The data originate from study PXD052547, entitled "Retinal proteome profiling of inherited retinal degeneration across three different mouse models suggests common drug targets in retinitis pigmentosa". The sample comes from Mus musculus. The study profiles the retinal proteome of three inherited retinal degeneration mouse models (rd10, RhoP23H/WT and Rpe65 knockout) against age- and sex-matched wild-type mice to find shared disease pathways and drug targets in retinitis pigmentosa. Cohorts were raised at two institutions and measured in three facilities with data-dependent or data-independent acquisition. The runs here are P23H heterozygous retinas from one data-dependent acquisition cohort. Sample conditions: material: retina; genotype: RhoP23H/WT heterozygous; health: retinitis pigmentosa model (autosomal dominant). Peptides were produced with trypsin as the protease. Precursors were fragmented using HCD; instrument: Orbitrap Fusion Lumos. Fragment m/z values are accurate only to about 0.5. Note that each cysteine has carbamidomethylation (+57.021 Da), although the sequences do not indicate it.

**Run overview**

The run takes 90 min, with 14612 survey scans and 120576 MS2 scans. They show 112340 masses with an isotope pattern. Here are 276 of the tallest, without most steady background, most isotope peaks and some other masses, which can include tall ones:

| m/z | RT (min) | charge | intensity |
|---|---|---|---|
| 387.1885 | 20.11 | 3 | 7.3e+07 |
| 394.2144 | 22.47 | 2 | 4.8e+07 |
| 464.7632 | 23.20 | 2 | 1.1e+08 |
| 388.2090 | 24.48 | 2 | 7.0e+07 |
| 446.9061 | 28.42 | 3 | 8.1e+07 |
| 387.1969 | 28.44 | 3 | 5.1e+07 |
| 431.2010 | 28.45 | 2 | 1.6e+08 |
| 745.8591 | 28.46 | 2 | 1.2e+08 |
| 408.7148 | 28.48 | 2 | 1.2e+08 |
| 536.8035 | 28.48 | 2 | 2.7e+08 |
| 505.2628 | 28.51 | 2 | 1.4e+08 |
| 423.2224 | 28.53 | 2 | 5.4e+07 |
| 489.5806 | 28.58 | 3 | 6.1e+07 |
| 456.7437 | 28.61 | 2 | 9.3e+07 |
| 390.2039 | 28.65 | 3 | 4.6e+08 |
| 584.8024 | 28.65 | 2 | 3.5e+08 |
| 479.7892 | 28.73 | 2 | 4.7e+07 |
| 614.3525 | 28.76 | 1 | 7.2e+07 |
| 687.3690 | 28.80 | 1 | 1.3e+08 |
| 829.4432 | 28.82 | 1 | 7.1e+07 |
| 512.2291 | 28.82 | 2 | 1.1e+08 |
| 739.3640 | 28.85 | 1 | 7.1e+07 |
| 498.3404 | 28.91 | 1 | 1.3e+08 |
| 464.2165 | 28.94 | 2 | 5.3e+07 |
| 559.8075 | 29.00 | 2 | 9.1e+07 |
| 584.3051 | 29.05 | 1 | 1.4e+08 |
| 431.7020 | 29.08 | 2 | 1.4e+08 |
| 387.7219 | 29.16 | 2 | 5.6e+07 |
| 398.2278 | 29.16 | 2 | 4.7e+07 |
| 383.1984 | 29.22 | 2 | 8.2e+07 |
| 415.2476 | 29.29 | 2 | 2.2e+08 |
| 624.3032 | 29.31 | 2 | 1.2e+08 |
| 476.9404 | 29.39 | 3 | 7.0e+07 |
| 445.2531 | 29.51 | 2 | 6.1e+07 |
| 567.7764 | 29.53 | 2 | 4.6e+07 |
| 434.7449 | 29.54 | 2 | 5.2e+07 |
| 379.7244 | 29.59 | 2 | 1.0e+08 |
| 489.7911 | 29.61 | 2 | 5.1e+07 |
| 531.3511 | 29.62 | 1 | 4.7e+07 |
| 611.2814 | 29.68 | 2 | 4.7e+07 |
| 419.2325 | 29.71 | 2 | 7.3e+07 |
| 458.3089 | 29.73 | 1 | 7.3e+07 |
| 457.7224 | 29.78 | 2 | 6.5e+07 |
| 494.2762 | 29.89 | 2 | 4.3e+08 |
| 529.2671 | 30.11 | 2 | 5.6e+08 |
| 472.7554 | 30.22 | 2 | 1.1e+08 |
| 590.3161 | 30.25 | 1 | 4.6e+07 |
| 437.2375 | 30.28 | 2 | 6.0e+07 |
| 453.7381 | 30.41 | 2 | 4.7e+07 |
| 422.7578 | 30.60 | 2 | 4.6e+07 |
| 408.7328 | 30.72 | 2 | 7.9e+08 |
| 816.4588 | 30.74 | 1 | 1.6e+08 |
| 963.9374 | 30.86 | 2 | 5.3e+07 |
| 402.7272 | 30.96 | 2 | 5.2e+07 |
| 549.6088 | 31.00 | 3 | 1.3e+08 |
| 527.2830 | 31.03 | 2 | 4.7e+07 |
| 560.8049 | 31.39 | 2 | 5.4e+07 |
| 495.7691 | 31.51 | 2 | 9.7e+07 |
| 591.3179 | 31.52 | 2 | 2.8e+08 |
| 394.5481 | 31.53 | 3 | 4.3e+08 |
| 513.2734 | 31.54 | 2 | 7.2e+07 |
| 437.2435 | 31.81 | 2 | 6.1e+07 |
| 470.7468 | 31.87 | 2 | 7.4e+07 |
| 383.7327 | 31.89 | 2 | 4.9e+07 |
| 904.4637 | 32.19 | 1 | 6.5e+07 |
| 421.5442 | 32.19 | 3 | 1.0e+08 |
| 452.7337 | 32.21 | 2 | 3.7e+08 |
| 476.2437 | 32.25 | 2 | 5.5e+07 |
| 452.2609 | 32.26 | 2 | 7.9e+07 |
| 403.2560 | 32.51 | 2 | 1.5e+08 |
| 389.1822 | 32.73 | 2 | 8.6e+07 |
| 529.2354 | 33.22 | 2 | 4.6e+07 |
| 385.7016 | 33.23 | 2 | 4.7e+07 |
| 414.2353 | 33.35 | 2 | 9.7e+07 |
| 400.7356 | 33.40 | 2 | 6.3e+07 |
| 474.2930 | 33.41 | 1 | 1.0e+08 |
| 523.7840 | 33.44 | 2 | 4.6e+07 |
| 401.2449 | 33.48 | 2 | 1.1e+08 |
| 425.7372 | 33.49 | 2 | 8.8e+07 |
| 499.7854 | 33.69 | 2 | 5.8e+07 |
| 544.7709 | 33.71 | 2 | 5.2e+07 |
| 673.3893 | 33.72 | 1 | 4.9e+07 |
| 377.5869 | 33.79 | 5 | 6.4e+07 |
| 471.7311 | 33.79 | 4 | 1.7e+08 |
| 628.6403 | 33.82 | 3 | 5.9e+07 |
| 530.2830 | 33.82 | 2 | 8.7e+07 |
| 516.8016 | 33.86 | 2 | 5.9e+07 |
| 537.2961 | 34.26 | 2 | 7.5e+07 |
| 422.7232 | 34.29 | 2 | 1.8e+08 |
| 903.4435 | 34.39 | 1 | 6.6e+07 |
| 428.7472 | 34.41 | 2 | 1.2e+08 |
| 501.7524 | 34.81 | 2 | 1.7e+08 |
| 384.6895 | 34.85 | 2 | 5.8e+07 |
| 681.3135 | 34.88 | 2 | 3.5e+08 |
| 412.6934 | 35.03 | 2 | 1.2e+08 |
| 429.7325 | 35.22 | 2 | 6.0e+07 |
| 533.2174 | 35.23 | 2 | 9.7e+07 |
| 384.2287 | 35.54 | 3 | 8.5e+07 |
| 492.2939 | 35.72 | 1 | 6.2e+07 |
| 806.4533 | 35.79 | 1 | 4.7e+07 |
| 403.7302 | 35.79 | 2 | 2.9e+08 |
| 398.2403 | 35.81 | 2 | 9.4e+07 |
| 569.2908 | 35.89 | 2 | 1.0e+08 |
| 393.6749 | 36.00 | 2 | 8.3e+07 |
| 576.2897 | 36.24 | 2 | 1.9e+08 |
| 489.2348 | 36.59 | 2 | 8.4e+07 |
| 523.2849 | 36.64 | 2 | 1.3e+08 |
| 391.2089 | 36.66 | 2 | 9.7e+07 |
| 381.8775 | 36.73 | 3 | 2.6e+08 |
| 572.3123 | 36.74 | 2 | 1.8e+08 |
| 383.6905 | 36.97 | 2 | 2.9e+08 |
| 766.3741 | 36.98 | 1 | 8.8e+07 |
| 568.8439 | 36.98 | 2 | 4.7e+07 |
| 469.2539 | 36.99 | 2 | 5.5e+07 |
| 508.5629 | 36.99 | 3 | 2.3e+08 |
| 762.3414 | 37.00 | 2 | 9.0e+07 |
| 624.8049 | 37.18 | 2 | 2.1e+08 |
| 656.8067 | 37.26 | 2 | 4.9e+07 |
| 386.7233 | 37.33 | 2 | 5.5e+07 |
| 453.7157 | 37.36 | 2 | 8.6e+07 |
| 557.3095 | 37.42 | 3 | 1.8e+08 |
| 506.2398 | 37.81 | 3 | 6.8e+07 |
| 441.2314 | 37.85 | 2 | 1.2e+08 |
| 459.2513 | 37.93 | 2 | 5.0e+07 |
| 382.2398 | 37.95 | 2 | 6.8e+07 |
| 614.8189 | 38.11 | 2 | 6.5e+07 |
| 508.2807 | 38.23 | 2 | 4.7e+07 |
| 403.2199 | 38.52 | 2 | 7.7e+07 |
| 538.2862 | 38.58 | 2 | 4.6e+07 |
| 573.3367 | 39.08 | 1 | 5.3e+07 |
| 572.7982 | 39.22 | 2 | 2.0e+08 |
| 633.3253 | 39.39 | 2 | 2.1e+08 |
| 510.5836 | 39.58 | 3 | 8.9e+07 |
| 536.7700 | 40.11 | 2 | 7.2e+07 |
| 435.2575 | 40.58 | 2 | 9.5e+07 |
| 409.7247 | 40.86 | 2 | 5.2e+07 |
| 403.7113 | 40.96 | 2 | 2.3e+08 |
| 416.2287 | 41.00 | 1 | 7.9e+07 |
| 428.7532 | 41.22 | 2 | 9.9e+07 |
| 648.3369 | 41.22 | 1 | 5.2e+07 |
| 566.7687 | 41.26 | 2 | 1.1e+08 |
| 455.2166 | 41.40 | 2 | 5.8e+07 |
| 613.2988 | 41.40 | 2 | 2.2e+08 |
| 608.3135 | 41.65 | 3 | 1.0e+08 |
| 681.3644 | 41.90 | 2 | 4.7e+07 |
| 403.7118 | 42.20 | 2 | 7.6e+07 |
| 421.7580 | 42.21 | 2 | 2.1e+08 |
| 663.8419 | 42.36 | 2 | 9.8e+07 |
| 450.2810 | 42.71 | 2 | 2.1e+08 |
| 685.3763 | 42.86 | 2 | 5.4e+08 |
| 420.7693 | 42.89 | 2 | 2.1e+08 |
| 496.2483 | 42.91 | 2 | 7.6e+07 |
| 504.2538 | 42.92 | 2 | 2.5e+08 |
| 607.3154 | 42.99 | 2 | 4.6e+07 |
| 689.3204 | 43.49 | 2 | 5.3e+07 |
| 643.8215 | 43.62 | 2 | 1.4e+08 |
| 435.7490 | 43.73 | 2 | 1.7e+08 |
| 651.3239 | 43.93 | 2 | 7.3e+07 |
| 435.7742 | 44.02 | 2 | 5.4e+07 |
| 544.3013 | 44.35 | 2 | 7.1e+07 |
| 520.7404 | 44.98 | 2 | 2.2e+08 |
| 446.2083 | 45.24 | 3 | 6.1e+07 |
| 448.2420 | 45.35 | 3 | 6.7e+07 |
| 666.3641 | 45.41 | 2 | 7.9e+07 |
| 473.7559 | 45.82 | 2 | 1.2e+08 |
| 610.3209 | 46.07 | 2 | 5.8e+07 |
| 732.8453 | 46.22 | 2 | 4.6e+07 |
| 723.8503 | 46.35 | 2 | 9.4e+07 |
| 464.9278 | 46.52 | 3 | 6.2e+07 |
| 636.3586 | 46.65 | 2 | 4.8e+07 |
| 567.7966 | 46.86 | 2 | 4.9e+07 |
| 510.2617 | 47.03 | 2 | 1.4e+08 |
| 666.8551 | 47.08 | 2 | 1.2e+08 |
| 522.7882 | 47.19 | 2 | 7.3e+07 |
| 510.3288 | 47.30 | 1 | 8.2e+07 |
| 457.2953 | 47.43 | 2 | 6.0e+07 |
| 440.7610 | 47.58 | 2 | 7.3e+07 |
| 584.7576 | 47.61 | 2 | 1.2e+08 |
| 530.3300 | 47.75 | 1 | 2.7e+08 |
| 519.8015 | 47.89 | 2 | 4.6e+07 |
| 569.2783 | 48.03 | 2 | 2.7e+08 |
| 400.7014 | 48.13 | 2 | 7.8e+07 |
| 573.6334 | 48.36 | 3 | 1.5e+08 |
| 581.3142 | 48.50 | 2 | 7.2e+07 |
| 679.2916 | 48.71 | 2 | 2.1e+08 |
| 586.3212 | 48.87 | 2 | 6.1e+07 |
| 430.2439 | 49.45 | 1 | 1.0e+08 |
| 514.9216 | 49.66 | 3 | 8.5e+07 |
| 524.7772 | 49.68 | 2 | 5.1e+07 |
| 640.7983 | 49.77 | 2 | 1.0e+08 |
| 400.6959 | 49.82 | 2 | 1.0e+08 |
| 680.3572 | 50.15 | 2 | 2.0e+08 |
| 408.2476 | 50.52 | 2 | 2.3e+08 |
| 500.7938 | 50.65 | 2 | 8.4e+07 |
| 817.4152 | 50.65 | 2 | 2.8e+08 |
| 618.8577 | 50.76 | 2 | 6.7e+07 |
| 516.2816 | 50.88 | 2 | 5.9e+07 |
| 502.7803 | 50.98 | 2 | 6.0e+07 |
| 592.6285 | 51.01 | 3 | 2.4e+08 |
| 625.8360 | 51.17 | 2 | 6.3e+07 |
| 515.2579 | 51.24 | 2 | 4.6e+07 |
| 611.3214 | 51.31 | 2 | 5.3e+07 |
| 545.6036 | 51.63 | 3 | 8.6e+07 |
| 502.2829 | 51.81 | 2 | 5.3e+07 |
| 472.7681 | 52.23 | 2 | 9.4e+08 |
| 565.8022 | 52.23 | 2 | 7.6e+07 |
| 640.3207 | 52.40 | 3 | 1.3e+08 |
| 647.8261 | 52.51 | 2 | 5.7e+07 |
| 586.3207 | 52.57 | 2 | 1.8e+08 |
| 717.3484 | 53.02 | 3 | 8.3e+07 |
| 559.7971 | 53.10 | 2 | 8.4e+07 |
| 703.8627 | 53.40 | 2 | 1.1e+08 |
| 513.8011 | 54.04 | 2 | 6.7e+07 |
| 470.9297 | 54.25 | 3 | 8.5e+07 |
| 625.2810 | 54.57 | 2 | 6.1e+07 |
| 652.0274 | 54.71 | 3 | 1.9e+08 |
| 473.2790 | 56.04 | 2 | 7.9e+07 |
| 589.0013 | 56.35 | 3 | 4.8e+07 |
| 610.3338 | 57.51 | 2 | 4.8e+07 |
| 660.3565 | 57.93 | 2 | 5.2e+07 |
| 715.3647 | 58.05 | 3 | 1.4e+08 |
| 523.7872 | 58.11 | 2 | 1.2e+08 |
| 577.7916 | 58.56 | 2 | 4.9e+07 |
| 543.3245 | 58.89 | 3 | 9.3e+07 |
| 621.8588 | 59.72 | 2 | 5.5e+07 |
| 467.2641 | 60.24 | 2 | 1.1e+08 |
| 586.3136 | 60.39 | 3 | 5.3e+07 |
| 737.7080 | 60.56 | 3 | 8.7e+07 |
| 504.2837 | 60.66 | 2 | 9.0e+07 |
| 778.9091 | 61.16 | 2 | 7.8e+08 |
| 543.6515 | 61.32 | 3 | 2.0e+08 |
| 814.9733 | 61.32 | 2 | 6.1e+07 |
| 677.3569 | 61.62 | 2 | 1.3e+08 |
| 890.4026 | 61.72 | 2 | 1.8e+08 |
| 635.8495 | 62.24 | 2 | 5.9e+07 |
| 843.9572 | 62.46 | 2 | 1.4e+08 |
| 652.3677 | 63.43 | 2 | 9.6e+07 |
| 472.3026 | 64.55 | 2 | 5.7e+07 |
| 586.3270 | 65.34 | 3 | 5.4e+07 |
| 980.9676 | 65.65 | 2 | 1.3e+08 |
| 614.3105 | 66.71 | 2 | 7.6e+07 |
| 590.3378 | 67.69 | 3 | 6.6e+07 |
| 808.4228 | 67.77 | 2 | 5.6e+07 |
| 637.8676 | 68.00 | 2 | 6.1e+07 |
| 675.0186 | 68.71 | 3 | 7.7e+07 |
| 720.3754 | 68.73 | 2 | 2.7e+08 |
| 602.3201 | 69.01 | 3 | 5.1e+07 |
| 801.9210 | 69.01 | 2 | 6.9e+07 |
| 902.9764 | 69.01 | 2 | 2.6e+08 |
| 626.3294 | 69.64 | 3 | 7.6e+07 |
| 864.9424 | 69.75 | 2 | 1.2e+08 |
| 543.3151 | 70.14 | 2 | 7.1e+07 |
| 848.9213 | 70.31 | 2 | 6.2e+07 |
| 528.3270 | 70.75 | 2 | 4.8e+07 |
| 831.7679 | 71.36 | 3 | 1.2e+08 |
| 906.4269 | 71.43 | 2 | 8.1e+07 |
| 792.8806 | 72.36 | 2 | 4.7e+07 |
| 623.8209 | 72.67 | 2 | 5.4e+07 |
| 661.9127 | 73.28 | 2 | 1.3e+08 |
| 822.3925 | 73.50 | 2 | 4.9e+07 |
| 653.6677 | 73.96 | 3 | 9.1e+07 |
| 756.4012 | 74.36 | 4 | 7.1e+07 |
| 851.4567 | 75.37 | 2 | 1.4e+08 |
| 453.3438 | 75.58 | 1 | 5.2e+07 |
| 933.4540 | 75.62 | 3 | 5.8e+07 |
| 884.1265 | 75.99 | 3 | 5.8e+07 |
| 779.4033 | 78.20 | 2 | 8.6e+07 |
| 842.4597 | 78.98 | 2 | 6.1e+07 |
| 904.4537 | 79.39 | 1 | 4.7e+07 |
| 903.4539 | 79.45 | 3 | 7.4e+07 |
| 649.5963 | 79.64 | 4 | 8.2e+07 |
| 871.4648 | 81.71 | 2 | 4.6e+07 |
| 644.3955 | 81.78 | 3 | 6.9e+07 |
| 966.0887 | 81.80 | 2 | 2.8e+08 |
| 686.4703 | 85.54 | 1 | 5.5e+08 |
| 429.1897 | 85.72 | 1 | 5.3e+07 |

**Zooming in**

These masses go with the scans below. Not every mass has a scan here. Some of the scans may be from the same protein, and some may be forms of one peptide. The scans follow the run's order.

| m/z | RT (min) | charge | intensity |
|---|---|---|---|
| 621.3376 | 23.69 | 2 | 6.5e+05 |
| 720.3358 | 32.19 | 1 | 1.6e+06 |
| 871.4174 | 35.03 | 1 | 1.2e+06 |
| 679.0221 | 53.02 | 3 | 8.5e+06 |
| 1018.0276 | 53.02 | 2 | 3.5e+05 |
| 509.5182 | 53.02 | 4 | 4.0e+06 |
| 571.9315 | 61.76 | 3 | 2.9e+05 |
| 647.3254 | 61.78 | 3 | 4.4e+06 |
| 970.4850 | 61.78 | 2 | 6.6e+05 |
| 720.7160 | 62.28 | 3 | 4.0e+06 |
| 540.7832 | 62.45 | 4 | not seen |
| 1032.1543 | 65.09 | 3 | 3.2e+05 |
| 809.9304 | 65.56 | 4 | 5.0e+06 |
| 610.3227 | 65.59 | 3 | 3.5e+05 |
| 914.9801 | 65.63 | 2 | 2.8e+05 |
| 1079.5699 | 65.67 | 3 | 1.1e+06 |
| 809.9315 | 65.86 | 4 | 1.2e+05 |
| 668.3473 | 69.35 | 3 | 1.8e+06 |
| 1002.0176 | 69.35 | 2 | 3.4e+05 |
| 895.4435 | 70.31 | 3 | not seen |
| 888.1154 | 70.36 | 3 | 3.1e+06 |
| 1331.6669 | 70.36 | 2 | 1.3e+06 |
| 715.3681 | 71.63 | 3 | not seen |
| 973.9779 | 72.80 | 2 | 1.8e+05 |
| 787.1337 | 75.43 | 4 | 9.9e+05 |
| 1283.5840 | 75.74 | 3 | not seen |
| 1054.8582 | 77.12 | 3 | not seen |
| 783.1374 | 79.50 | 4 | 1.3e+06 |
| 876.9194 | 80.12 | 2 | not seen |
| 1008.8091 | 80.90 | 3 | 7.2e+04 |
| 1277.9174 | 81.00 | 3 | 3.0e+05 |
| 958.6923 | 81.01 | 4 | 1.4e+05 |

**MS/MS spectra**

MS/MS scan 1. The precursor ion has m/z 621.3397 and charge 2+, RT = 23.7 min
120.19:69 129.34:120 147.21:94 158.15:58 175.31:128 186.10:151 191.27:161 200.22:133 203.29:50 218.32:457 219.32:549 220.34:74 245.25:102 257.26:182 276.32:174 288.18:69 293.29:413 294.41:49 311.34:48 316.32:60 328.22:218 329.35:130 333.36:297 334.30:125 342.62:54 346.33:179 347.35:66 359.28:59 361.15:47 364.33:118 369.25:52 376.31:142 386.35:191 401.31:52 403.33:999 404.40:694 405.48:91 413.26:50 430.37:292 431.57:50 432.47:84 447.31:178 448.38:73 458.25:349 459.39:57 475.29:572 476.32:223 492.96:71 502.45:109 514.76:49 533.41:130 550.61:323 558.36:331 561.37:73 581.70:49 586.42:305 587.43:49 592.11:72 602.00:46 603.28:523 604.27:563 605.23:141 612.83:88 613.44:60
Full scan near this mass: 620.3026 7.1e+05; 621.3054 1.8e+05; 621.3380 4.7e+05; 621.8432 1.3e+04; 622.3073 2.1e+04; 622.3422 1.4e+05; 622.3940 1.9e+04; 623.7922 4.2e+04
Peaks accounted for:
- y1 +K, 147.21
- y2 +E, 276.32
- y4 +PE, 502.45
- b2 +KK, 257.26
- b3 +A, 328.22
- b3-NH3, 311.34
Proposed peptide: KKAPVTDPEEK - likely
From: Sister chromatid cohesion protein PDS5 homolog B (Pds5b, Q4VA53), if the peptide is right

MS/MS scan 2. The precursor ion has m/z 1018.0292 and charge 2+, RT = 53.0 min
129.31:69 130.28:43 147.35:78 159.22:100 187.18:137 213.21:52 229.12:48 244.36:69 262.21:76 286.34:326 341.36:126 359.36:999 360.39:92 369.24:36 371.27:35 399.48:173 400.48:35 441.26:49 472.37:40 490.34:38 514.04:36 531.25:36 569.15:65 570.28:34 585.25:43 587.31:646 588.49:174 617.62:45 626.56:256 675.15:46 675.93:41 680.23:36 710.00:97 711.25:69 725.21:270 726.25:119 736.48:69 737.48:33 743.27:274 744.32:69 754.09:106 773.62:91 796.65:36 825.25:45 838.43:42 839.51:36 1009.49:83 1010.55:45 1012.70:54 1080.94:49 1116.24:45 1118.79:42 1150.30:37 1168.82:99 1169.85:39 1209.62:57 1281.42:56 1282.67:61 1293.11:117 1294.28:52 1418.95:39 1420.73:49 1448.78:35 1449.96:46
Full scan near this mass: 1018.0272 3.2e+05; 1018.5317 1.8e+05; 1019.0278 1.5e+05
Peaks accounted for:
- y1 +K, 147.35
- y2 +D, 262.21
- y3 +P, 359.36
- y4 +M, 490.34
- y5 +P, 587.31
- y7 +GV, 743.27
- y11, 1168.82
- y13 +HL, 1418.95
- y13²⁺, 710.00
- b2 +SV, 187.18
- b3 +V, 286.34
- b4 +L, 399.48
- b6 +MS, 617.62
- b10, 1080.94
- b12 +PD, 1293.11
- b14 +GV, 1448.78
- b14²⁺, 725.21
- b15²⁺ +P, 773.62
- y1-H2O, 129.31
- y2-H2O, 244.36
- y3-H2O, 341.36
- y4-H2O, 472.37
- b7-H2O, 736.48
- a2, 159.22
- a4, 371.27
- prec-H2O²⁺, 1009.49
- y3 M+1, 360.39
- b4 M+1, 400.48
- y5 M+1, 588.49
- b7-H2O M+1, 737.48
- y7 M+1, 744.32
- y11 M+1, 1169.85
- b12 M+1, 1294.28
Proposed peptide: SVVLMSHLGRPDGVPMPDK - confident
From: Phosphoglycerate kinase 1 (Pgk1, P09411)

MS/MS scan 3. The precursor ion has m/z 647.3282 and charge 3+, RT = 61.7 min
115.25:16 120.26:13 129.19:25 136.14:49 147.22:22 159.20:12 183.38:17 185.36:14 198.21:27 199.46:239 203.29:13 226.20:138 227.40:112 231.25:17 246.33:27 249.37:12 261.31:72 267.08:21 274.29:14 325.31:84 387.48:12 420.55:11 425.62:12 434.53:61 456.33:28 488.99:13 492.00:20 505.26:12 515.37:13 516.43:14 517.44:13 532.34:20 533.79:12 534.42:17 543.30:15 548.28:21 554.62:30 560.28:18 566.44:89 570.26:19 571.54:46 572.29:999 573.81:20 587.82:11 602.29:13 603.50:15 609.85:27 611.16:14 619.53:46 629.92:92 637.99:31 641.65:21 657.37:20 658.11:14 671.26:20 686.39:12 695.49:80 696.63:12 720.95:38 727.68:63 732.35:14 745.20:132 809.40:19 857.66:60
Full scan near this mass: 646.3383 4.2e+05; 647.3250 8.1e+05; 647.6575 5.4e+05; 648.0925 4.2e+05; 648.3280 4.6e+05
Peaks accounted for:
- y1 +K, 147.22
- y2 +N, 261.31
- y4 +RD, 532.34
- y8²⁺, 492.00
- y9²⁺ +L, 548.28
- y10²⁺ +Y, 629.92
- y11²⁺ +M, 695.49
- y12²⁺ +V, 745.20
- y14²⁺ +PQ, 857.66
- y14³⁺, 572.29
- y1-H2O, 129.19
- a2, 199.46
- prec-H2O³⁺, 641.65
- Imm-Y, 136.14
Proposed peptide: LLPQVMYLDGYDRDNK - confident
From: Acidic leucine-rich nuclear phosphoprotein 32 family member A (Anp32a, O35381)

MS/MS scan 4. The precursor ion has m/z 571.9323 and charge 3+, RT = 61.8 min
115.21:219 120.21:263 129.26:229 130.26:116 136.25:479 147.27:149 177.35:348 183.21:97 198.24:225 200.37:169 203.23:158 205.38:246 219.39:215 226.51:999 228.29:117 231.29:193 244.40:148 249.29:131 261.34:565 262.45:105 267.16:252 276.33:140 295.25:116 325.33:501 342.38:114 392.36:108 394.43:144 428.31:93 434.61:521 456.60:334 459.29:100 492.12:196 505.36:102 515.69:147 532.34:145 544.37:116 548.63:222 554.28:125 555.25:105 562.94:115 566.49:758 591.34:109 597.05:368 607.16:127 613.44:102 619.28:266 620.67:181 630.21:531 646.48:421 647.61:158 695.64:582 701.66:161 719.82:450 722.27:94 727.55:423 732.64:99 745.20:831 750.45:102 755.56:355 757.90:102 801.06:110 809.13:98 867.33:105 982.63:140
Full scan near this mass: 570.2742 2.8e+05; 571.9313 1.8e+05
Relative to scan 3, the neutral mass is about 226.19 Da lighter. The two peak together, so the shorter may have broken off the longer in the ion source. Shared peaks include scan 3's y1, y2, y4, y8²⁺, y9²⁺, y10²⁺, y11²⁺ and y12²⁺.
Peaks accounted for:
- y1 +K, 147.27
- y2 +N, 261.34
- y4 +RD, 532.34
- y7²⁺ +GYD, 434.61
- y8 +D, 982.63
- y8²⁺, 492.12
- y9²⁺ +L, 548.63
- y10²⁺ +Y, 630.21
- y11²⁺ +M, 695.64
- y12²⁺ +V, 745.20
- y13²⁺ +Q, 809.13
- b2 +PQ, 226.51
- b3 +V, 325.33
- b4 +M, 456.60
- b5 +Y, 619.28
- b6 +L, 732.64
- b12²⁺, 727.55
- y1-H2O, 129.26
- a2, 198.24
- Imm-Y, 136.25
Proposed peptide: PQVMYLDGYDRDNK - confident
From: Acidic leucine-rich nuclear phosphoprotein 32 family member A (Anp32a, O35381)

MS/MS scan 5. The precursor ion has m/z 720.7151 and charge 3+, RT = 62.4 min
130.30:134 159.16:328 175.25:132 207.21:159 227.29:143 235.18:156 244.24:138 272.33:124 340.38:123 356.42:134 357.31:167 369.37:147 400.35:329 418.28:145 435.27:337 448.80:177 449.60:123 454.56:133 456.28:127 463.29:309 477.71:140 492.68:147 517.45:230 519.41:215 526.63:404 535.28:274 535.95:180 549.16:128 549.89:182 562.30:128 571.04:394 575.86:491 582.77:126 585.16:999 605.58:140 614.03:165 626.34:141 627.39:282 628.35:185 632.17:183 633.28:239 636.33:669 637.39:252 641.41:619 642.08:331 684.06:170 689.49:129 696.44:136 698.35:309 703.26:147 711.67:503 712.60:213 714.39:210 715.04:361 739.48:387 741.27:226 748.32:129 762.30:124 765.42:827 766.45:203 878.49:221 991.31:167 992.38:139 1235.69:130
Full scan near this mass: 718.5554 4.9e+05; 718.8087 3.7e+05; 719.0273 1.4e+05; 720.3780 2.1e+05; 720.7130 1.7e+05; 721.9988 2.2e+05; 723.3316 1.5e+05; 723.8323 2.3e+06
Peaks accounted for:
- y1 +R, 175.25
- y3 +PY, 435.27
- y5 +SN, 636.33
- y6 +E, 765.42
- y7 +L, 878.49
- b3 +RKD, 400.35
- b5 +PE, 626.34
- b6 +L, 739.48
- b7²⁺ +W, 463.29
- b9²⁺ +GS, 535.28
- b10²⁺ +V, 585.16
- b11²⁺ +L, 641.41
- b12²⁺ +L, 698.35
- y3-NH3, 418.28
- b15³⁺ or b10-H2O²⁺, 575.86
- prec-H2O³⁺, 714.39
- Imm-W, 159.16
- y5 M+1, 637.39
- y6 M+1, 766.45
Proposed peptide: RKDPELWGSVLLESNPYR with an M+1 precursor - probable
From: Clathrin heavy chain 1 (Cltc, Q68FD5)

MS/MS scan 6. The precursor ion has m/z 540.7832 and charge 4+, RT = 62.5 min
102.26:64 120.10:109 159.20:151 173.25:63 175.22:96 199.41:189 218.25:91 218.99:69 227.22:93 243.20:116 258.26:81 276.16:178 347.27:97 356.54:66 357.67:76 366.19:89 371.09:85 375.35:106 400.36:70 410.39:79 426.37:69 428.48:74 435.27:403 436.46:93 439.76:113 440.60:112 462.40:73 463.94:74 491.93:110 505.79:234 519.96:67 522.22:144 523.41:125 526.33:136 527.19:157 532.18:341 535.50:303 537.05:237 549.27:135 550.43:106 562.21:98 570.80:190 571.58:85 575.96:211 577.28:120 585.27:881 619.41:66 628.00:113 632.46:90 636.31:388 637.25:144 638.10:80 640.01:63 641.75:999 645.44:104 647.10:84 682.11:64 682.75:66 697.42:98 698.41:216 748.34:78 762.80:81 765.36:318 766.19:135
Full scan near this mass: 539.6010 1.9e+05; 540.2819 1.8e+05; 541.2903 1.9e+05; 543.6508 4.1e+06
Peaks accounted for: no assignments
Proposed peptide: not identified

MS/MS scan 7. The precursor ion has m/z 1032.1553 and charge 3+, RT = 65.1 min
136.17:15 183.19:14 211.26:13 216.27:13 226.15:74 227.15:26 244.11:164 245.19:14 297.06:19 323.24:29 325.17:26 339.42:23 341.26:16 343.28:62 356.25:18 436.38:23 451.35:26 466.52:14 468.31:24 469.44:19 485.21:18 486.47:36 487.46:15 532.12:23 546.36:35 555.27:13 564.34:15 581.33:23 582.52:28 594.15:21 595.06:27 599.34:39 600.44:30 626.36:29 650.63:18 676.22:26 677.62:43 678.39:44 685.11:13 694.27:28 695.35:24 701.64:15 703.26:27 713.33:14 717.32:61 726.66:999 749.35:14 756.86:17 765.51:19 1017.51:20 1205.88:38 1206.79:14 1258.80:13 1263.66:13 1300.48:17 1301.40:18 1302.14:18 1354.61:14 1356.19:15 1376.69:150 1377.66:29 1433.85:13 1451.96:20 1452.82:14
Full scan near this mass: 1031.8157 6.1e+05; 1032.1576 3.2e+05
Peaks accounted for:
- y4, 626.36
- y10²⁺, 678.39
- y11²⁺ +P, 726.66
- y23²⁺, 1376.69
- b2 +EN, 244.11
- b3 +V, 343.28
- b2-H2O, 226.15
- b3-H2O, 325.17
- b25-H2O²⁺, 1451.96
Proposed peptide: ENVPEDSRPSTGYPLPPQIFN[Deamidated]ECQYR - likely or ENVPEDSRPSTGYPLPPQ[Deamidated]IFNECQYR - unlikely
The fragments leave the site open.
From: Adapter Sh3bgrl (Sh3bgrl, Q9JJU8), if the peptide is right

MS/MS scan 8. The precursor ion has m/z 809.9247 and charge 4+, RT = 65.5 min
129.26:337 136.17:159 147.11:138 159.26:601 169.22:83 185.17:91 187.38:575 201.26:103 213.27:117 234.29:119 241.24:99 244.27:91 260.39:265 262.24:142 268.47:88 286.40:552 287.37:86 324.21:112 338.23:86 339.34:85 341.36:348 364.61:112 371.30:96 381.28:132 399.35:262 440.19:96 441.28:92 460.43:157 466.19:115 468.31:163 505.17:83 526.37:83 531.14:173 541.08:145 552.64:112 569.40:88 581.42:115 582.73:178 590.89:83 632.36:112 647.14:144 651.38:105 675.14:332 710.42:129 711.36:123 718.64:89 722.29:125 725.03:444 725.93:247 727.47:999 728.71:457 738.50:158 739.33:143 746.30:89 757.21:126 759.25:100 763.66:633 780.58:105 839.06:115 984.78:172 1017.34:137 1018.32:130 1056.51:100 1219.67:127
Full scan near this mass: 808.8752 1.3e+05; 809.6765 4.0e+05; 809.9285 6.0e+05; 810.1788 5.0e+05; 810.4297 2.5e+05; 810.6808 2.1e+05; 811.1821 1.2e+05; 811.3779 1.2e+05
Peaks accounted for:
- y1 +K, 147.11
- y2 +L, 260.39
- y4 +AE, 460.43
- y7 +PVA, 727.47
- y7²⁺, 364.61
- y10 +SLE, 1056.51
- y11 +Y, 1219.67
- y14²⁺ +PDK, 780.58
- b2 +SV, 187.38
- b3 +V, 286.40
- b4 +L, 399.35
- b10²⁺, 541.08
- b12²⁺ +PD, 647.14
- b14²⁺ +GV, 725.03
- b16²⁺ +PM, 839.06
- y1-H2O, 129.26
- y7-NH3, 710.42
- b2-H2O, 169.22
- b4-H2O, 381.28
- a2, 159.26
- y3-H2O or a4, 371.30
- Imm-Y, 136.17
Proposed peptide: SVVLMSHLGRPDGVPMPDKYSLEPVAAELK with an M+1 precursor - probable
From: Phosphoglycerate kinase 1 (Pgk1, P09411)

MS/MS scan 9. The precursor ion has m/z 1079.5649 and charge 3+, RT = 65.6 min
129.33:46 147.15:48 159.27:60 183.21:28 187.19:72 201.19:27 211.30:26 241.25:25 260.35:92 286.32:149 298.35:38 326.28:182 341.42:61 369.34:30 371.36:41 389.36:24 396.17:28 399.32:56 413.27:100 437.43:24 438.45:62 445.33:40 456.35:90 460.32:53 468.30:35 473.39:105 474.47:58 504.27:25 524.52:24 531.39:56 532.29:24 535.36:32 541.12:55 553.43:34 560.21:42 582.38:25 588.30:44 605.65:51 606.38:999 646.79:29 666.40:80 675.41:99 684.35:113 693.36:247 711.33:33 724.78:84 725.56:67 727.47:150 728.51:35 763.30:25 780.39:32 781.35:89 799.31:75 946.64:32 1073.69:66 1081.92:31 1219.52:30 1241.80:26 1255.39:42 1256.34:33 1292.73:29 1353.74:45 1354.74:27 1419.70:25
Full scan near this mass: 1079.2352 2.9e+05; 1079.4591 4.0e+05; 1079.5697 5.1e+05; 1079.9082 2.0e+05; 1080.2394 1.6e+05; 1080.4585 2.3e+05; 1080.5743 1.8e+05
Peaks accounted for:
- y1 +K, 147.15
- y2 +L, 260.35
- y3 +E, 389.36
- y4 +A, 460.32
- y5 +A, 531.39
- y7 +PV, 727.47
- y23²⁺, 1241.80
- b2 +SV, 187.19
- b3 +V, 286.32
- b4 +L, 399.32
- b12, 1292.73
- b13²⁺ +G, 675.41
- b14²⁺ +V, 724.78
- b23²⁺, 1255.39
- a2, 159.27
- y5 M+1, 532.29
- y7 M+1, 728.51
Proposed peptide: SVVLMSHLGRPDGVPMPDKYSLEPVAAELK with an M+1 precursor - probable
From: Phosphoglycerate kinase 1 (Pgk1, P09411)

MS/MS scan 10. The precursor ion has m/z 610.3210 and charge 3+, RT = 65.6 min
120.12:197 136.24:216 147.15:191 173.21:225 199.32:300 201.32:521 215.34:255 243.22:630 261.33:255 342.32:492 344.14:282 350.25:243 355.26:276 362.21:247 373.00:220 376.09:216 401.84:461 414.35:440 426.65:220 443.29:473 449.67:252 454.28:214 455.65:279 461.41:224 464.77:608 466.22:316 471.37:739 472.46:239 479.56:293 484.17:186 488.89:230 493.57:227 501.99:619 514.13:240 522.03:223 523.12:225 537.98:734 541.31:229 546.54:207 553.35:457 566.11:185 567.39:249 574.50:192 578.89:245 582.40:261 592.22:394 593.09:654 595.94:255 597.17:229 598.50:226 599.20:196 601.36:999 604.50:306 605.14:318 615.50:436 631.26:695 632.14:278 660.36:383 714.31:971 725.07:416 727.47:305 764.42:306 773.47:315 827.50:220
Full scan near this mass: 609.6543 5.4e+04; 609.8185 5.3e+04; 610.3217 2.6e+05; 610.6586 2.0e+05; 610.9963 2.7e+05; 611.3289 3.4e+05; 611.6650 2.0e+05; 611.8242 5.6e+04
Peaks accounted for:
- y1 +K, 147.15
- y4 +PNL, 471.37
- y5 +C, 631.26
- y8²⁺ +AEK[Carbamyl], 501.99
- b2 +IS, 201.32
- b6, 615.50
- b7 +V, 714.31
- b8 +L, 827.50
- b8²⁺, 414.35
- b9²⁺ +A, 449.67
- y4-NH3, 454.28
- b4-H2O, 355.26
- a2, 173.21
- prec-H2O³⁺, 604.50
- y4 M+1, 472.46
- y5 M+1, 632.14
Proposed peptide: ISGDLEVLAEK[Carbamyl]CPNLK - probable
From: Acidic leucine-rich nuclear phosphoprotein 32 family member A (Anp32a, O35381) (or a close relative)

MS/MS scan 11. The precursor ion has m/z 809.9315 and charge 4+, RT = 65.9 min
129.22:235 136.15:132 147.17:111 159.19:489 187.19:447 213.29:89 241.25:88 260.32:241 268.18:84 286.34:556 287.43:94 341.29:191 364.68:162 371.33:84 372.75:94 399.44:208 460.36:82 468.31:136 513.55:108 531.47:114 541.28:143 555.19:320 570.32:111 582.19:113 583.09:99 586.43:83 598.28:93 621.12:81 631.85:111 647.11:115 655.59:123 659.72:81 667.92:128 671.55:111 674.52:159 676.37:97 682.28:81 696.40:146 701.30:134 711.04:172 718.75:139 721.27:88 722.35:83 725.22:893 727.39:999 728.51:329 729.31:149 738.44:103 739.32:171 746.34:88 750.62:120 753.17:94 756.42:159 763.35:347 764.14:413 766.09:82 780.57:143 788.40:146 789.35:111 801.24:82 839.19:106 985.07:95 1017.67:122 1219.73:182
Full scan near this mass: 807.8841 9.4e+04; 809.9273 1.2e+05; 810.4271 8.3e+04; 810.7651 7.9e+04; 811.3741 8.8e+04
Peaks accounted for:
- y1 +K, 147.17
- y2 +L, 260.32
- y4 +AE, 460.36
- y5 +A, 531.47
- y7 +PV, 727.39
- y11, 1219.73
- y12²⁺ +K, 674.52
- y14²⁺ +PD, 780.57
- b2 +SV, 187.19
- b3 +V, 286.34
- b4 +L, 399.44
- b12²⁺, 647.11
- b14²⁺ +GV, 725.22
- b16²⁺ +PM, 839.19
- y1-H2O, 129.22
- b3-H2O, 268.18
- a2, 159.19
- y3-H2O or a4, 371.33
- Imm-Y, 136.15
- y7 M+1, 728.51
Proposed peptide: SVVLMSHLGRPDGVPMPDKYSLEPVAAELK with an M+1 precursor - probable
From: Phosphoglycerate kinase 1 (Pgk1, P09411)

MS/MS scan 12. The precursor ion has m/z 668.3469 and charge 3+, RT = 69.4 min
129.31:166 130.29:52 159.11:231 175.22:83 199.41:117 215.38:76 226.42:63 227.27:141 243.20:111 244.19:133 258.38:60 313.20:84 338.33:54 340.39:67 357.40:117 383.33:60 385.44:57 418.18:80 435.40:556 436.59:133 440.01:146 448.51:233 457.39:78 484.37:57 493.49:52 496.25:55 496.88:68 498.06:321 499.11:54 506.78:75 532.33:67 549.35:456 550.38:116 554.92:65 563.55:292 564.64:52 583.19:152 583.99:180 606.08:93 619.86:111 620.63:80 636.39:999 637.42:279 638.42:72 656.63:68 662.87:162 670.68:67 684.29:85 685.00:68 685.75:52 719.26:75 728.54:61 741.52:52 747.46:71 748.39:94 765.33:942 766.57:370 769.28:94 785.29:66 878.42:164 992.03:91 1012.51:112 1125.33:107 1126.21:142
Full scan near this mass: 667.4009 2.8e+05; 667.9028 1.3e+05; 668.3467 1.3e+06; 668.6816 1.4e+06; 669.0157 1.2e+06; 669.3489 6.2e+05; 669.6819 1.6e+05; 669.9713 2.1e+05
Peaks accounted for:
- y1 +R, 175.22
- y2 +Y, 338.33
- y3 +P, 435.40
- y4 +N, 549.35
- y5 +S, 636.39
- y6 +E, 765.33
- y6²⁺, 383.33
- y7 +L, 878.42
- y7²⁺, 440.01
- y8²⁺ +L, 496.25
- b2 +KD, 244.19
- b5 +PEL, 583.19
- b6 +W, 769.28
- b6²⁺, 385.44
- b8²⁺ +GS, 457.39
- b9 +V, 1012.51
- b9²⁺, 506.78
- b10²⁺ +L, 563.55
- b11²⁺ +L, 619.86
- b12²⁺ +E, 684.29
- y3-NH3, 418.18
- y4-NH3, 532.33
- y6-H2O, 747.46
- y6-NH3, 748.39
- b9-H2O²⁺, 498.06
- a3, 313.20
- Imm-W, 159.11
- y3 M+1, 436.59
- y4 M+1, 550.38
- y5 M+1, 637.42
Proposed peptide: KDPELWGSVLLESNPYR - confident
From: Clathrin heavy chain 1 (Cltc, Q68FD5)

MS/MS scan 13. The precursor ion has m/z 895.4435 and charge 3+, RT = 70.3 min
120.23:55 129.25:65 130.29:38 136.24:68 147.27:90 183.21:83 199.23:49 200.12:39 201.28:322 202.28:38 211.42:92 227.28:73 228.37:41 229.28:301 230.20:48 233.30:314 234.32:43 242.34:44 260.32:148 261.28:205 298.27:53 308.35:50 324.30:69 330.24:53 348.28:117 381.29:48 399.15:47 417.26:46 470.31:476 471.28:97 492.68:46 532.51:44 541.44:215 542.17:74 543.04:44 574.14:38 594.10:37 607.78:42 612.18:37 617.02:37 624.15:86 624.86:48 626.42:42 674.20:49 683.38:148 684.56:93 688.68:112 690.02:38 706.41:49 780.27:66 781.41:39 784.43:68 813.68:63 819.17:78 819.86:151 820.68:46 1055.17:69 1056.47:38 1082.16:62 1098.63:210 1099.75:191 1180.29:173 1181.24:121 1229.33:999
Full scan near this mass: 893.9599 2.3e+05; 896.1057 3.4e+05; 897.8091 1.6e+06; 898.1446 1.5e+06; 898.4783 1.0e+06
Peaks accounted for:
- y1 +K, 147.27
- y2 +L, 260.32
- y4 +PI, 470.31
- y6 +GV, 626.42
- y7 +G, 683.38
- y11²⁺, 541.44
- y12²⁺ +E[Cation:Na], 617.02
- y20²⁺, 1055.17
- y21²⁺ +S, 1098.63
- y22²⁺ +Y, 1180.29
- b2 +VE, 229.28
- y1-H2O, 129.25
- y2-H2O, 242.34
- b3-H2O, 308.35
- a2, 201.28
- a3, 298.27
- Imm-F, 120.23
- Imm-Y, 136.24
Proposed peptide: VEPYSSTAQVQFDEPEATGGVPILK with a sodium ion in place of a proton (+21.982 Da) (unlocalised) - probable
From: Neural cell adhesion molecule 1 (Ncam1, P13595)

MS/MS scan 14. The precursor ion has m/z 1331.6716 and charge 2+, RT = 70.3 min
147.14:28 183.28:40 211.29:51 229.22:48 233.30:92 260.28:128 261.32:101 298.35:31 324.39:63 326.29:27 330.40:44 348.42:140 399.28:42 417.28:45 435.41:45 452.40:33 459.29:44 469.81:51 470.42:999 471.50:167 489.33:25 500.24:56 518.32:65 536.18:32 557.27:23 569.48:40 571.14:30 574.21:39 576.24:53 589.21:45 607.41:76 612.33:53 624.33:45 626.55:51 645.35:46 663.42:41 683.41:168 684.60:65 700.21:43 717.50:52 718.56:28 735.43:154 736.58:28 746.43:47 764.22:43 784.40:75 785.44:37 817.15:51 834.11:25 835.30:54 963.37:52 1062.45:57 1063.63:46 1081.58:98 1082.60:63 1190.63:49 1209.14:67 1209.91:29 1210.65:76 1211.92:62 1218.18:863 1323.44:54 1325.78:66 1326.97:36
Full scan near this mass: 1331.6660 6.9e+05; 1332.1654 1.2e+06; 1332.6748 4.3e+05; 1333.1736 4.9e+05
Against scan 13, the neutral mass is about 21.98 Da lighter. Recurring here: scan 13's b2, y1, y2, y4 and y7.
Peaks accounted for:
- y1 +K, 147.14
- y2 +L, 260.28
- y4 +PI, 470.42
- y5 +V, 569.48
- y7 +GG, 683.41
- y8 +T, 784.40
- y11 +PEA, 1081.58
- y12 +E, 1210.65
- y13 +D, 1325.78
- b2 +VE, 229.22
- b4 +PY, 489.33
- b5 +S, 576.24
- b7 +ST, 764.22
- b8 +A, 835.30
- b9 +Q, 963.37
- b10 +V, 1062.45
- b11 +Q, 1190.63
- b6-H2O, 645.35
- b7-H2O, 746.43
- y4 M+1, 471.50
- y7 M+1, 684.60
- y8 M+1, 785.44
- y11 M+1, 1082.60
- y13 M+1, 1326.97
Proposed peptide: VEPYSSTAQVQFDEPEATGGVPILK - confident
From: Neural cell adhesion molecule 1 (Ncam1, P13595)

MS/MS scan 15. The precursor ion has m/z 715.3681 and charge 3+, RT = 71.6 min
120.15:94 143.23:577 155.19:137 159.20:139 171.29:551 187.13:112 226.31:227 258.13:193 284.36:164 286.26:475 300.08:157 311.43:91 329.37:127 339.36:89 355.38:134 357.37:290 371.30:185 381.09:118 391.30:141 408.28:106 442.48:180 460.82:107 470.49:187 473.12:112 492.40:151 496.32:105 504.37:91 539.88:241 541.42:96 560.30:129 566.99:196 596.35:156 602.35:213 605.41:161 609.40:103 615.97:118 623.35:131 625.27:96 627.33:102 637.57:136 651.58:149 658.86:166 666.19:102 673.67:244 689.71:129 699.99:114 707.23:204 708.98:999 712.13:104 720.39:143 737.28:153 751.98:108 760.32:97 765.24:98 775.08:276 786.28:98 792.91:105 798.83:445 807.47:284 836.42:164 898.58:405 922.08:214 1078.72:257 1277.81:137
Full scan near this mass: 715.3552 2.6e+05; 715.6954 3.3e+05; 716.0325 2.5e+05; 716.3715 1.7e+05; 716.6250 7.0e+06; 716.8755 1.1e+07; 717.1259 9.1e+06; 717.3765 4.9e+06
Peaks accounted for:
- y2 +HK, 284.36
- y3 +S, 371.30
- y8, 798.83
- y14³⁺, 492.40
- y15²⁺ +P, 786.28
- b3 +CVP, 357.37
- b13²⁺, 708.98
- a3, 329.37
- y13²⁺ or b12²⁺, 673.67
- Imm-F, 120.15
Proposed peptide: CVPSEPKLSLSFALADGSHK with an M+1 precursor - probable
From: 2',5'-phosphodiesterase 12 (Pde12, Q3TIU4)

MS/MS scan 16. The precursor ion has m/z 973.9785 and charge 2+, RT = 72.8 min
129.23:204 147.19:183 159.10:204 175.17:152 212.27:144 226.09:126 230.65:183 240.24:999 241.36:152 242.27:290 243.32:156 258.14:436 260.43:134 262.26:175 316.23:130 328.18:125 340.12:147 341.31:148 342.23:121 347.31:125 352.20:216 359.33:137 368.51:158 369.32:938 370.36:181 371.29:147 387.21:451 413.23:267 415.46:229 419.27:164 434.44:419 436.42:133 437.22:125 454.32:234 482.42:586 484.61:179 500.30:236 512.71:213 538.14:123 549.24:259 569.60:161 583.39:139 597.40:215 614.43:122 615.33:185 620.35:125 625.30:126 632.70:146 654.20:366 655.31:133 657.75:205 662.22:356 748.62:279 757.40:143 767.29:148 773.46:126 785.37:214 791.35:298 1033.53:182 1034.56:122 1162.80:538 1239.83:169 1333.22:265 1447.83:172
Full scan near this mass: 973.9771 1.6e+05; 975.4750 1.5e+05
Peaks accounted for:
- y1 +K, 147.19
- y2 +I, 260.43
- y3 +S, 347.31
- y4 +S, 434.44
- y5 +D, 549.24
- y6 +L, 662.22
- y7 +E, 791.35
- y9 +LE, 1033.53
- y10 +E, 1162.80
- y13 +DGL, 1447.83
- b2 +EQ, 258.14
- b3 +E, 387.21
- b4 +L, 500.30
- b5 +D, 615.33
- b7 +GL, 785.37
- y1-H2O, 129.23
- y2-H2O, 242.27
- y7-H2O, 773.46
- b2-H2O, 240.24
- b3-H2O, 369.32
- b4-H2O, 482.42
- b5-H2O, 597.40
- b6-H2O, 654.20
- b7-H2O, 767.29
- a3, 359.33
- a7, 757.40
- b3-H2O M+1, 370.36
- y9 M+1, 1034.56
Proposed peptide: EQELDGLELEELDSSIK - confident
From: ABC-type organic anion transporter ABCA8B (Abca8b, Q8K440)

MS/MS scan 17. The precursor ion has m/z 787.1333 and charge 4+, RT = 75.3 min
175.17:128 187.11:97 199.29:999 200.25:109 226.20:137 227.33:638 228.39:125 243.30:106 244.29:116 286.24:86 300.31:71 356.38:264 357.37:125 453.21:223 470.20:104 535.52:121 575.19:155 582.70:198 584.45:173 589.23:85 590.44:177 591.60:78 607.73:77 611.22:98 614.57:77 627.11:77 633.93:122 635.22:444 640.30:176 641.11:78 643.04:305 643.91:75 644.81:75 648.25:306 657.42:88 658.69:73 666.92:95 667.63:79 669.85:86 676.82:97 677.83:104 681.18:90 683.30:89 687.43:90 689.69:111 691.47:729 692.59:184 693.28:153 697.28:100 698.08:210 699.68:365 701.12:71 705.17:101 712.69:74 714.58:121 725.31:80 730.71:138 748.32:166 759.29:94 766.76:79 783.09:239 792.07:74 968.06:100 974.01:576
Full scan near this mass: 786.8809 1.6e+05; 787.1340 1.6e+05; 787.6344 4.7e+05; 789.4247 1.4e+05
Peaks accounted for:
- y1 +R, 175.17
- y3 +YD, 453.21
- y4 +H, 590.44
- y5 +T, 691.47
- y10²⁺, 635.22
- b2 +LL, 227.33
- b3 +E, 356.38
- b6 +MNL, 714.58
- b9²⁺ +M[Oxidation]HA, 535.52
- b11²⁺ +PQ, 648.25
- a2, 199.29
- y4 M+1, 591.60
- y5 M+1, 692.59
Proposed peptide: LLEMNLM[Oxidation]HAPQVADAILGNQMFTHYDR with an M+1 precursor - possible or LLEMNLMHAPQ[Deamidated]VADAILGNQM[Oxidation]FTHYDR - unlikely or LLEMNLM[Oxidation]HAPQ[Deamidated]VADAILGNQMFTHYDR - unlikely or LLEMNLM[Oxidation]HAPQVADAILGN[Deamidated]QMFTHYDR - unlikely
From: Clathrin heavy chain 1 (Cltc, Q68FD5), if the peptide is right

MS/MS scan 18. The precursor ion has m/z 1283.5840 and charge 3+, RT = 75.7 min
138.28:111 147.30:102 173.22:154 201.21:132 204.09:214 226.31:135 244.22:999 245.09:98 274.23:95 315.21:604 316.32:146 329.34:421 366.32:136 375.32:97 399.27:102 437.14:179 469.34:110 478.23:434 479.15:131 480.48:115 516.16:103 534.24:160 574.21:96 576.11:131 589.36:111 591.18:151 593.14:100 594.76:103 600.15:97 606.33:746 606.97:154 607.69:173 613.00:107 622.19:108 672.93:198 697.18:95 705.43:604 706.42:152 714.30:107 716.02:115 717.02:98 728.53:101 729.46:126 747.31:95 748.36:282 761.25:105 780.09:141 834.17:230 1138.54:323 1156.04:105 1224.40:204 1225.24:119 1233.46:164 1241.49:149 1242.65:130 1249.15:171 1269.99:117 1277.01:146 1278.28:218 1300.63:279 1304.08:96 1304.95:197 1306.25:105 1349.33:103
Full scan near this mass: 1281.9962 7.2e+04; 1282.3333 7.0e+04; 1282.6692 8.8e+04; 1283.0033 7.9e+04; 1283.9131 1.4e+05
Peaks accounted for:
- y2 +PK, 244.22
- y3 +A, 315.21
- y4 +Y, 478.23
- y5 +Q, 606.33
- y6 +V, 705.43
- y11²⁺, 672.93
- y23²⁺, 1304.08
- b2 +SI, 201.21
- b3 +Q, 329.34
- b11, 1241.49
- a2, 173.22
- y4 M+1, 479.15
- y6 M+1, 706.42
- b11 M+1, 1242.65
Proposed peptide: SIQYTDAGEYICTASNTIGQDSQSM[Oxidation]YLEVQYAPK with an M+1 precursor - possible or SIQYTDAGEYICTASN[Deamidated]TIGQDSQSM[Oxidation]YLEVQYAPK - unlikely or SIQYTDAGEYICTASNTIGQ[Deamidated]DSQSM[Oxidation]YLEVQYAPK - unlikely or SIQYTDAGEYICTASNTIGQDSQ[Deamidated]SM[Oxidation]YLEVQYAPK - unlikely
From: a variant or close relative of Neural cell adhesion molecule 1 (Ncam1, P13595)

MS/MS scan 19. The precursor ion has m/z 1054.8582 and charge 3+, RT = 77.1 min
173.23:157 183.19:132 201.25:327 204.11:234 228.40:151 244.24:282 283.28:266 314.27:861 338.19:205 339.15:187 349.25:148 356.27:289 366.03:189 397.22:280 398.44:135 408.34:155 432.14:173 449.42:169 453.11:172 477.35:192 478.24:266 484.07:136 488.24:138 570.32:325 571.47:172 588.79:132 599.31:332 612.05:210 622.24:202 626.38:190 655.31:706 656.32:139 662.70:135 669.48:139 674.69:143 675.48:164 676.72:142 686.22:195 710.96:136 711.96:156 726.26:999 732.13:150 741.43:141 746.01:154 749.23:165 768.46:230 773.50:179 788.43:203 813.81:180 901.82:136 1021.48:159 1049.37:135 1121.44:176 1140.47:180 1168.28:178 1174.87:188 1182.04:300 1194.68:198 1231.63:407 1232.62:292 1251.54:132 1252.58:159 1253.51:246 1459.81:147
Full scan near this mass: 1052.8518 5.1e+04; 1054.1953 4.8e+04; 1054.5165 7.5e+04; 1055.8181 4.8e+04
Peaks accounted for:
- y3 +SDK, 349.25
- y4 +E, 478.24
- y6 +TM[Oxidation], 726.26
- y11, 1231.63
- y15²⁺, 813.81
- b5, 655.31
- b10, 1251.54
- b10²⁺, 626.38
- b13²⁺ +GIN, 768.46
- b5 M+1, 656.32
- y11 M+1, 1232.62
Proposed peptide: FQEHLQLQNLGINPANIGFSTLTM[Oxidation]ESDK with an M+1 precursor - possible or FQ[Deamidated]EHLQLQNLGINPANIGFSTLTM[Oxidation]ESDK - unlikely
From: Clathrin heavy chain 1 (Cltc, Q68FD5), if the peptide is right

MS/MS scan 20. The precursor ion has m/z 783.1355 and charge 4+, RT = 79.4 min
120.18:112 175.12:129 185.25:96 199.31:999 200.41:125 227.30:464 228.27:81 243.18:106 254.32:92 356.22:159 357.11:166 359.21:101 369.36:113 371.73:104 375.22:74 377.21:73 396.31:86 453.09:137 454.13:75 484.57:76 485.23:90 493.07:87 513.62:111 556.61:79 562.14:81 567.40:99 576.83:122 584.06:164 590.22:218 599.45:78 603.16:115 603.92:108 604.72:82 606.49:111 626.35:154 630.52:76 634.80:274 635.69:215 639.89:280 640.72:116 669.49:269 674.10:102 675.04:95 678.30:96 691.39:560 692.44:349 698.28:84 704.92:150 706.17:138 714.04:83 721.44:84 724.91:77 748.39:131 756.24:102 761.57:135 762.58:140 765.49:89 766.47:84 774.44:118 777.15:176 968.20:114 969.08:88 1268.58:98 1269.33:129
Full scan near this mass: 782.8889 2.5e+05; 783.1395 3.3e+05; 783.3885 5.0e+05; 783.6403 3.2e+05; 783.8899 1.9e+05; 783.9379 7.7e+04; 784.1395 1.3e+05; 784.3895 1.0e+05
Peaks accounted for:
- y1 +R, 175.12
- y3 +YD, 453.09
- y4 +H, 590.22
- y5 +T, 691.39
- y7²⁺ +MF, 485.23
- y9²⁺ +NQ, 606.49
- y10 +G, 1268.58
- y10²⁺, 634.80
- b3 +LLE, 356.22
- b11²⁺, 639.89
- b13²⁺ +VA, 724.91
- a2, 199.31
- b2 or y3²⁺, 227.30
- Imm-F, 120.18
Proposed peptide: LLEMNLMHAPQVADAILGNQMFTHYDR with an M+1 precursor - likely
From: Clathrin heavy chain 1 (Cltc, Q68FD5), if the peptide is right

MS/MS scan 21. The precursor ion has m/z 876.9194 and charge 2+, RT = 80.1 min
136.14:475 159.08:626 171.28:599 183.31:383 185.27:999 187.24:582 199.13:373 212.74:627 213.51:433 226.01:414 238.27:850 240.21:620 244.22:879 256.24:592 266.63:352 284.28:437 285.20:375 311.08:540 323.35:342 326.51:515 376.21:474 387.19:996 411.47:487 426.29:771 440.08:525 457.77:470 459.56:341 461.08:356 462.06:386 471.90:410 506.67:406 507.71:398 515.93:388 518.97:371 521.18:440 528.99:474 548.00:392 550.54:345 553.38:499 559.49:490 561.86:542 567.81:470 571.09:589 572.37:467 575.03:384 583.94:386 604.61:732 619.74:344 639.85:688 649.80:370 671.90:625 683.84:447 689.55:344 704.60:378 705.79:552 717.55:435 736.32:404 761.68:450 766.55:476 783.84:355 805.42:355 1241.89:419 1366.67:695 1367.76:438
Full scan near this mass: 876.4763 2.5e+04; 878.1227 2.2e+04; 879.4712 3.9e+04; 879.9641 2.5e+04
Peaks accounted for: no assignments
Proposed peptide: unassigned

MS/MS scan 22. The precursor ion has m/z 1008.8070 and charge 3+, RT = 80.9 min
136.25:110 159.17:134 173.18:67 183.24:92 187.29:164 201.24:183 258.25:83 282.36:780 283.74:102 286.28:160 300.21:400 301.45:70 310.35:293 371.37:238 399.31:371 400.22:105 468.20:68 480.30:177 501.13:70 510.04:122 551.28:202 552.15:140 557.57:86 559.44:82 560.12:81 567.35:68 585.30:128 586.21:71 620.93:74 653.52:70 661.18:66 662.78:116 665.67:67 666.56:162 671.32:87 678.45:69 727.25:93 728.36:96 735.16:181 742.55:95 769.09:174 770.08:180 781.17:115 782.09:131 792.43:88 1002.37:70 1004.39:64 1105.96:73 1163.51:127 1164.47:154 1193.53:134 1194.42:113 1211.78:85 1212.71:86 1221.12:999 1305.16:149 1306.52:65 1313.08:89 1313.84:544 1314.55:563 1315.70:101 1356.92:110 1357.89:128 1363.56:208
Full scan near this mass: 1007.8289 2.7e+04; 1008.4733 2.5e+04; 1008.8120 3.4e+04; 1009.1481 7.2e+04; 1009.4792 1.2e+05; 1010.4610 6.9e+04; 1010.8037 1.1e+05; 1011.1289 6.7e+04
Peaks accounted for:
- y2 +YK, 310.35
- y4 +GI, 480.30
- y5 +A, 551.28
- y6 +D, 666.56
- y7 +D, 781.17
- y11, 1193.53
- y12 +Y, 1356.92
- y20²⁺, 1105.96
- y21²⁺ +D, 1163.51
- y23²⁺ +WN, 1313.84
- y24²⁺ +V, 1363.56
- b2 +IS, 201.24
- b3 +V, 300.21
- b4 +V, 399.31
- b5 +W, 585.30
- b11²⁺, 620.93
- y22-H2O²⁺, 1211.78
- b2-H2O, 183.24
- b3-H2O, 282.36
- b5-H2O, 567.35
- a2, 173.18
- a4, 371.37
- a6 or b12²⁺, 671.32
- Imm-Y, 136.25
- Imm-W, 159.17
- b4 M+1, 400.22
- y11 M+1, 1194.42
Proposed peptide: ISVVWNDDDSSTLTIYNANIDDAGIYK with a sodium ion in place of a proton (+21.982 Da) (unlocalised) - probable
From: Neural cell adhesion molecule 1 (Ncam1, P13595)

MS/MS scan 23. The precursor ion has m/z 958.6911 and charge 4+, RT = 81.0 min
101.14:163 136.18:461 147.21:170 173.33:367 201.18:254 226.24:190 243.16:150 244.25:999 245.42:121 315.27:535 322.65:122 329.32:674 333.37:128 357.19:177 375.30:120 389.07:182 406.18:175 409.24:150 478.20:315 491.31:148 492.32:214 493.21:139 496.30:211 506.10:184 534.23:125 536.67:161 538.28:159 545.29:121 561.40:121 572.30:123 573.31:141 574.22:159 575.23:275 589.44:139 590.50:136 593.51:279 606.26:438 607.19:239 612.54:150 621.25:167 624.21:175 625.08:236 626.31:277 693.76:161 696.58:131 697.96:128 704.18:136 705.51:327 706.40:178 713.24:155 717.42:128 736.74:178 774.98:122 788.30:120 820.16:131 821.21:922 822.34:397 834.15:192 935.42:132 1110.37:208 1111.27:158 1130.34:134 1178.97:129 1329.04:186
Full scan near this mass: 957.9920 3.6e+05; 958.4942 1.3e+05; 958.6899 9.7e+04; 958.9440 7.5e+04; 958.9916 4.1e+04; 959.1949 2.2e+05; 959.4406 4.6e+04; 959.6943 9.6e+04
Peaks accounted for:
- y1 +K, 147.21
- y2 +P, 244.25
- y3 +A, 315.27
- y4 +Y, 478.20
- y5 +Q, 606.26
- y6 +V, 705.51
- y20²⁺, 1130.34
- b2 +SI, 201.18
- b3 +Q, 329.32
- b4 +Y, 492.32
- b5 +T, 593.51
- y2-H2O, 226.24
- y5-NH3, 589.44
- a2, 173.33
- Imm-Y, 136.18
- y6 M+1, 706.40
Proposed peptide: SIQYTDAGEYICTASNTIGQDSQSMYLEVQYAPK - probable
From: a variant or close relative of Neural cell adhesion molecule 1 (Ncam1, P13595)

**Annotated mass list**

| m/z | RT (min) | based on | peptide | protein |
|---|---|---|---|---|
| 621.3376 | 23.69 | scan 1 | KKAPVTDPEEK (uncertain) | Pds5b, if the peptide is right |
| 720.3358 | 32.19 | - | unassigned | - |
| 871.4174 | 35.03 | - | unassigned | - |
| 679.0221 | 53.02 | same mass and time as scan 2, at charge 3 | SVVLMSHLGRPDGVPMPDK | Pgk1 |
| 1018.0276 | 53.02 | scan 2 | SVVLMSHLGRPDGVPMPDK | Pgk1 |
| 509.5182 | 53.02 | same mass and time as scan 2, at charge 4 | SVVLMSHLGRPDGVPMPDK | Pgk1 |
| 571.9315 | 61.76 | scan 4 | PQVMYLDGYDRDNK | Anp32a |
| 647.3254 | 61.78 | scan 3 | LLPQVMYLDGYDRDNK | Anp32a |
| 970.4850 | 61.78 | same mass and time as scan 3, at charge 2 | LLPQVMYLDGYDRDNK | Anp32a |
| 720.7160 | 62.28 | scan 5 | RKDPELWGSVLLESNPYR with an M+1 precursor | Cltc |
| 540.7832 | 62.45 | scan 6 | unassigned | - |
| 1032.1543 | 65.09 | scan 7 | ENVPEDSRPSTGYPLPPQIFN[Deamidated]ECQYR (uncertain) | Sh3bgrl, if the peptide is right |
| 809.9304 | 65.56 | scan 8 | SVVLMSHLGRPDGVPMPDKYSLEPVAAELK with an M+1 precursor | Pgk1 |
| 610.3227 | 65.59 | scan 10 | ISGDLEVLAEK[Carbamyl]CPNLK | Anp32a (or a close relative) |
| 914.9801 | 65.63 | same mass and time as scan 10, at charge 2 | ISGDLEVLAEK[Carbamyl]CPNLK | Anp32a (or a close relative) |
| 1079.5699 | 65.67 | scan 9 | SVVLMSHLGRPDGVPMPDKYSLEPVAAELK with an M+1 precursor | Pgk1 |
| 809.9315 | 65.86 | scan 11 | SVVLMSHLGRPDGVPMPDKYSLEPVAAELK with an M+1 precursor | Pgk1 |
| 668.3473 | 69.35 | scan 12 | KDPELWGSVLLESNPYR | Cltc |
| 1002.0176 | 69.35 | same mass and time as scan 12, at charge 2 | KDPELWGSVLLESNPYR | Cltc |
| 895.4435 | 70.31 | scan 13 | VEPYSSTAQVQFDEPEATGGVPILK with a sodium ion in place of a proton (+21.982 Da) (unlocalised) | Ncam1 |
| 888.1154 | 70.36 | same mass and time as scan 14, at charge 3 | VEPYSSTAQVQFDEPEATGGVPILK | Ncam1 |
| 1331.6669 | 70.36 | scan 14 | VEPYSSTAQVQFDEPEATGGVPILK | Ncam1 |
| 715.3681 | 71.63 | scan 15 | CVPSEPKLSLSFALADGSHK with an M+1 precursor | Pde12 |
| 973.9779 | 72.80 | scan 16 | EQELDGLELEELDSSIK | Abca8b |
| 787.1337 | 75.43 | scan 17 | LLEMNLM[Oxidation]HAPQVADAILGNQMFTHYDR with an M+1 precursor (only a guess) | Cltc, if the peptide is right |
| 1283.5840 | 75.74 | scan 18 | SIQYTDAGEYICTASNTIGQDSQSM[Oxidation]YLEVQYAPK with an M+1 precursor (modification uncertain) | a variant or close relative of Ncam1 |
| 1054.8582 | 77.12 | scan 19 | FQEHLQLQNLGINPANIGFSTLTM[Oxidation]ESDK with an M+1 precursor (uncertain) | Cltc, if the peptide is right |
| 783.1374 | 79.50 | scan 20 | LLEMNLMHAPQVADAILGNQMFTHYDR with an M+1 precursor (uncertain) | Cltc, if the peptide is right |
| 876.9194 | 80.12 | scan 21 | unassigned | - |
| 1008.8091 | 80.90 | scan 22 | ISVVWNDDDSSTLTIYNANIDDAGIYK + a sodium ion in place of a proton (+21.982 Da) (site open) | Ncam1 |
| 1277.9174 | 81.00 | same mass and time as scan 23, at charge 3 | SIQYTDAGEYICTASNTIGQDSQSMYLEVQYAPK | a variant or close relative of Ncam1 |
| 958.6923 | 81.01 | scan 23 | SIQYTDAGEYICTASNTIGQDSQSMYLEVQYAPK | a variant or close relative of Ncam1 |

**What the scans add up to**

- Scans 2, 8, 9 and 11: 2 peptides of Phosphoglycerate kinase 1 (Pgk1, P09411). These scans cover residues 57-86 of its 417 residues.
- Scans 3, 4 and 10: 3 peptides of Acidic leucine-rich nuclear phosphoprotein 32 family member A (Anp32a, O35381). These scans cover residues 76-91 and 138-153 of its 247 residues. 1 of the peptides could also come from a close relative.
- Scans 5 and 12: 2 peptides of Clathrin heavy chain 1 (Cltc, Q68FD5). These scans cover residues 950-967 of its 1675 residues. Scans 17, 19 and 20 may belong here too.
- Scans 13, 14, 18, 22 and 23: 3 peptides of Neural cell adhesion molecule 1 (Ncam1, P13595) or of its close relatives.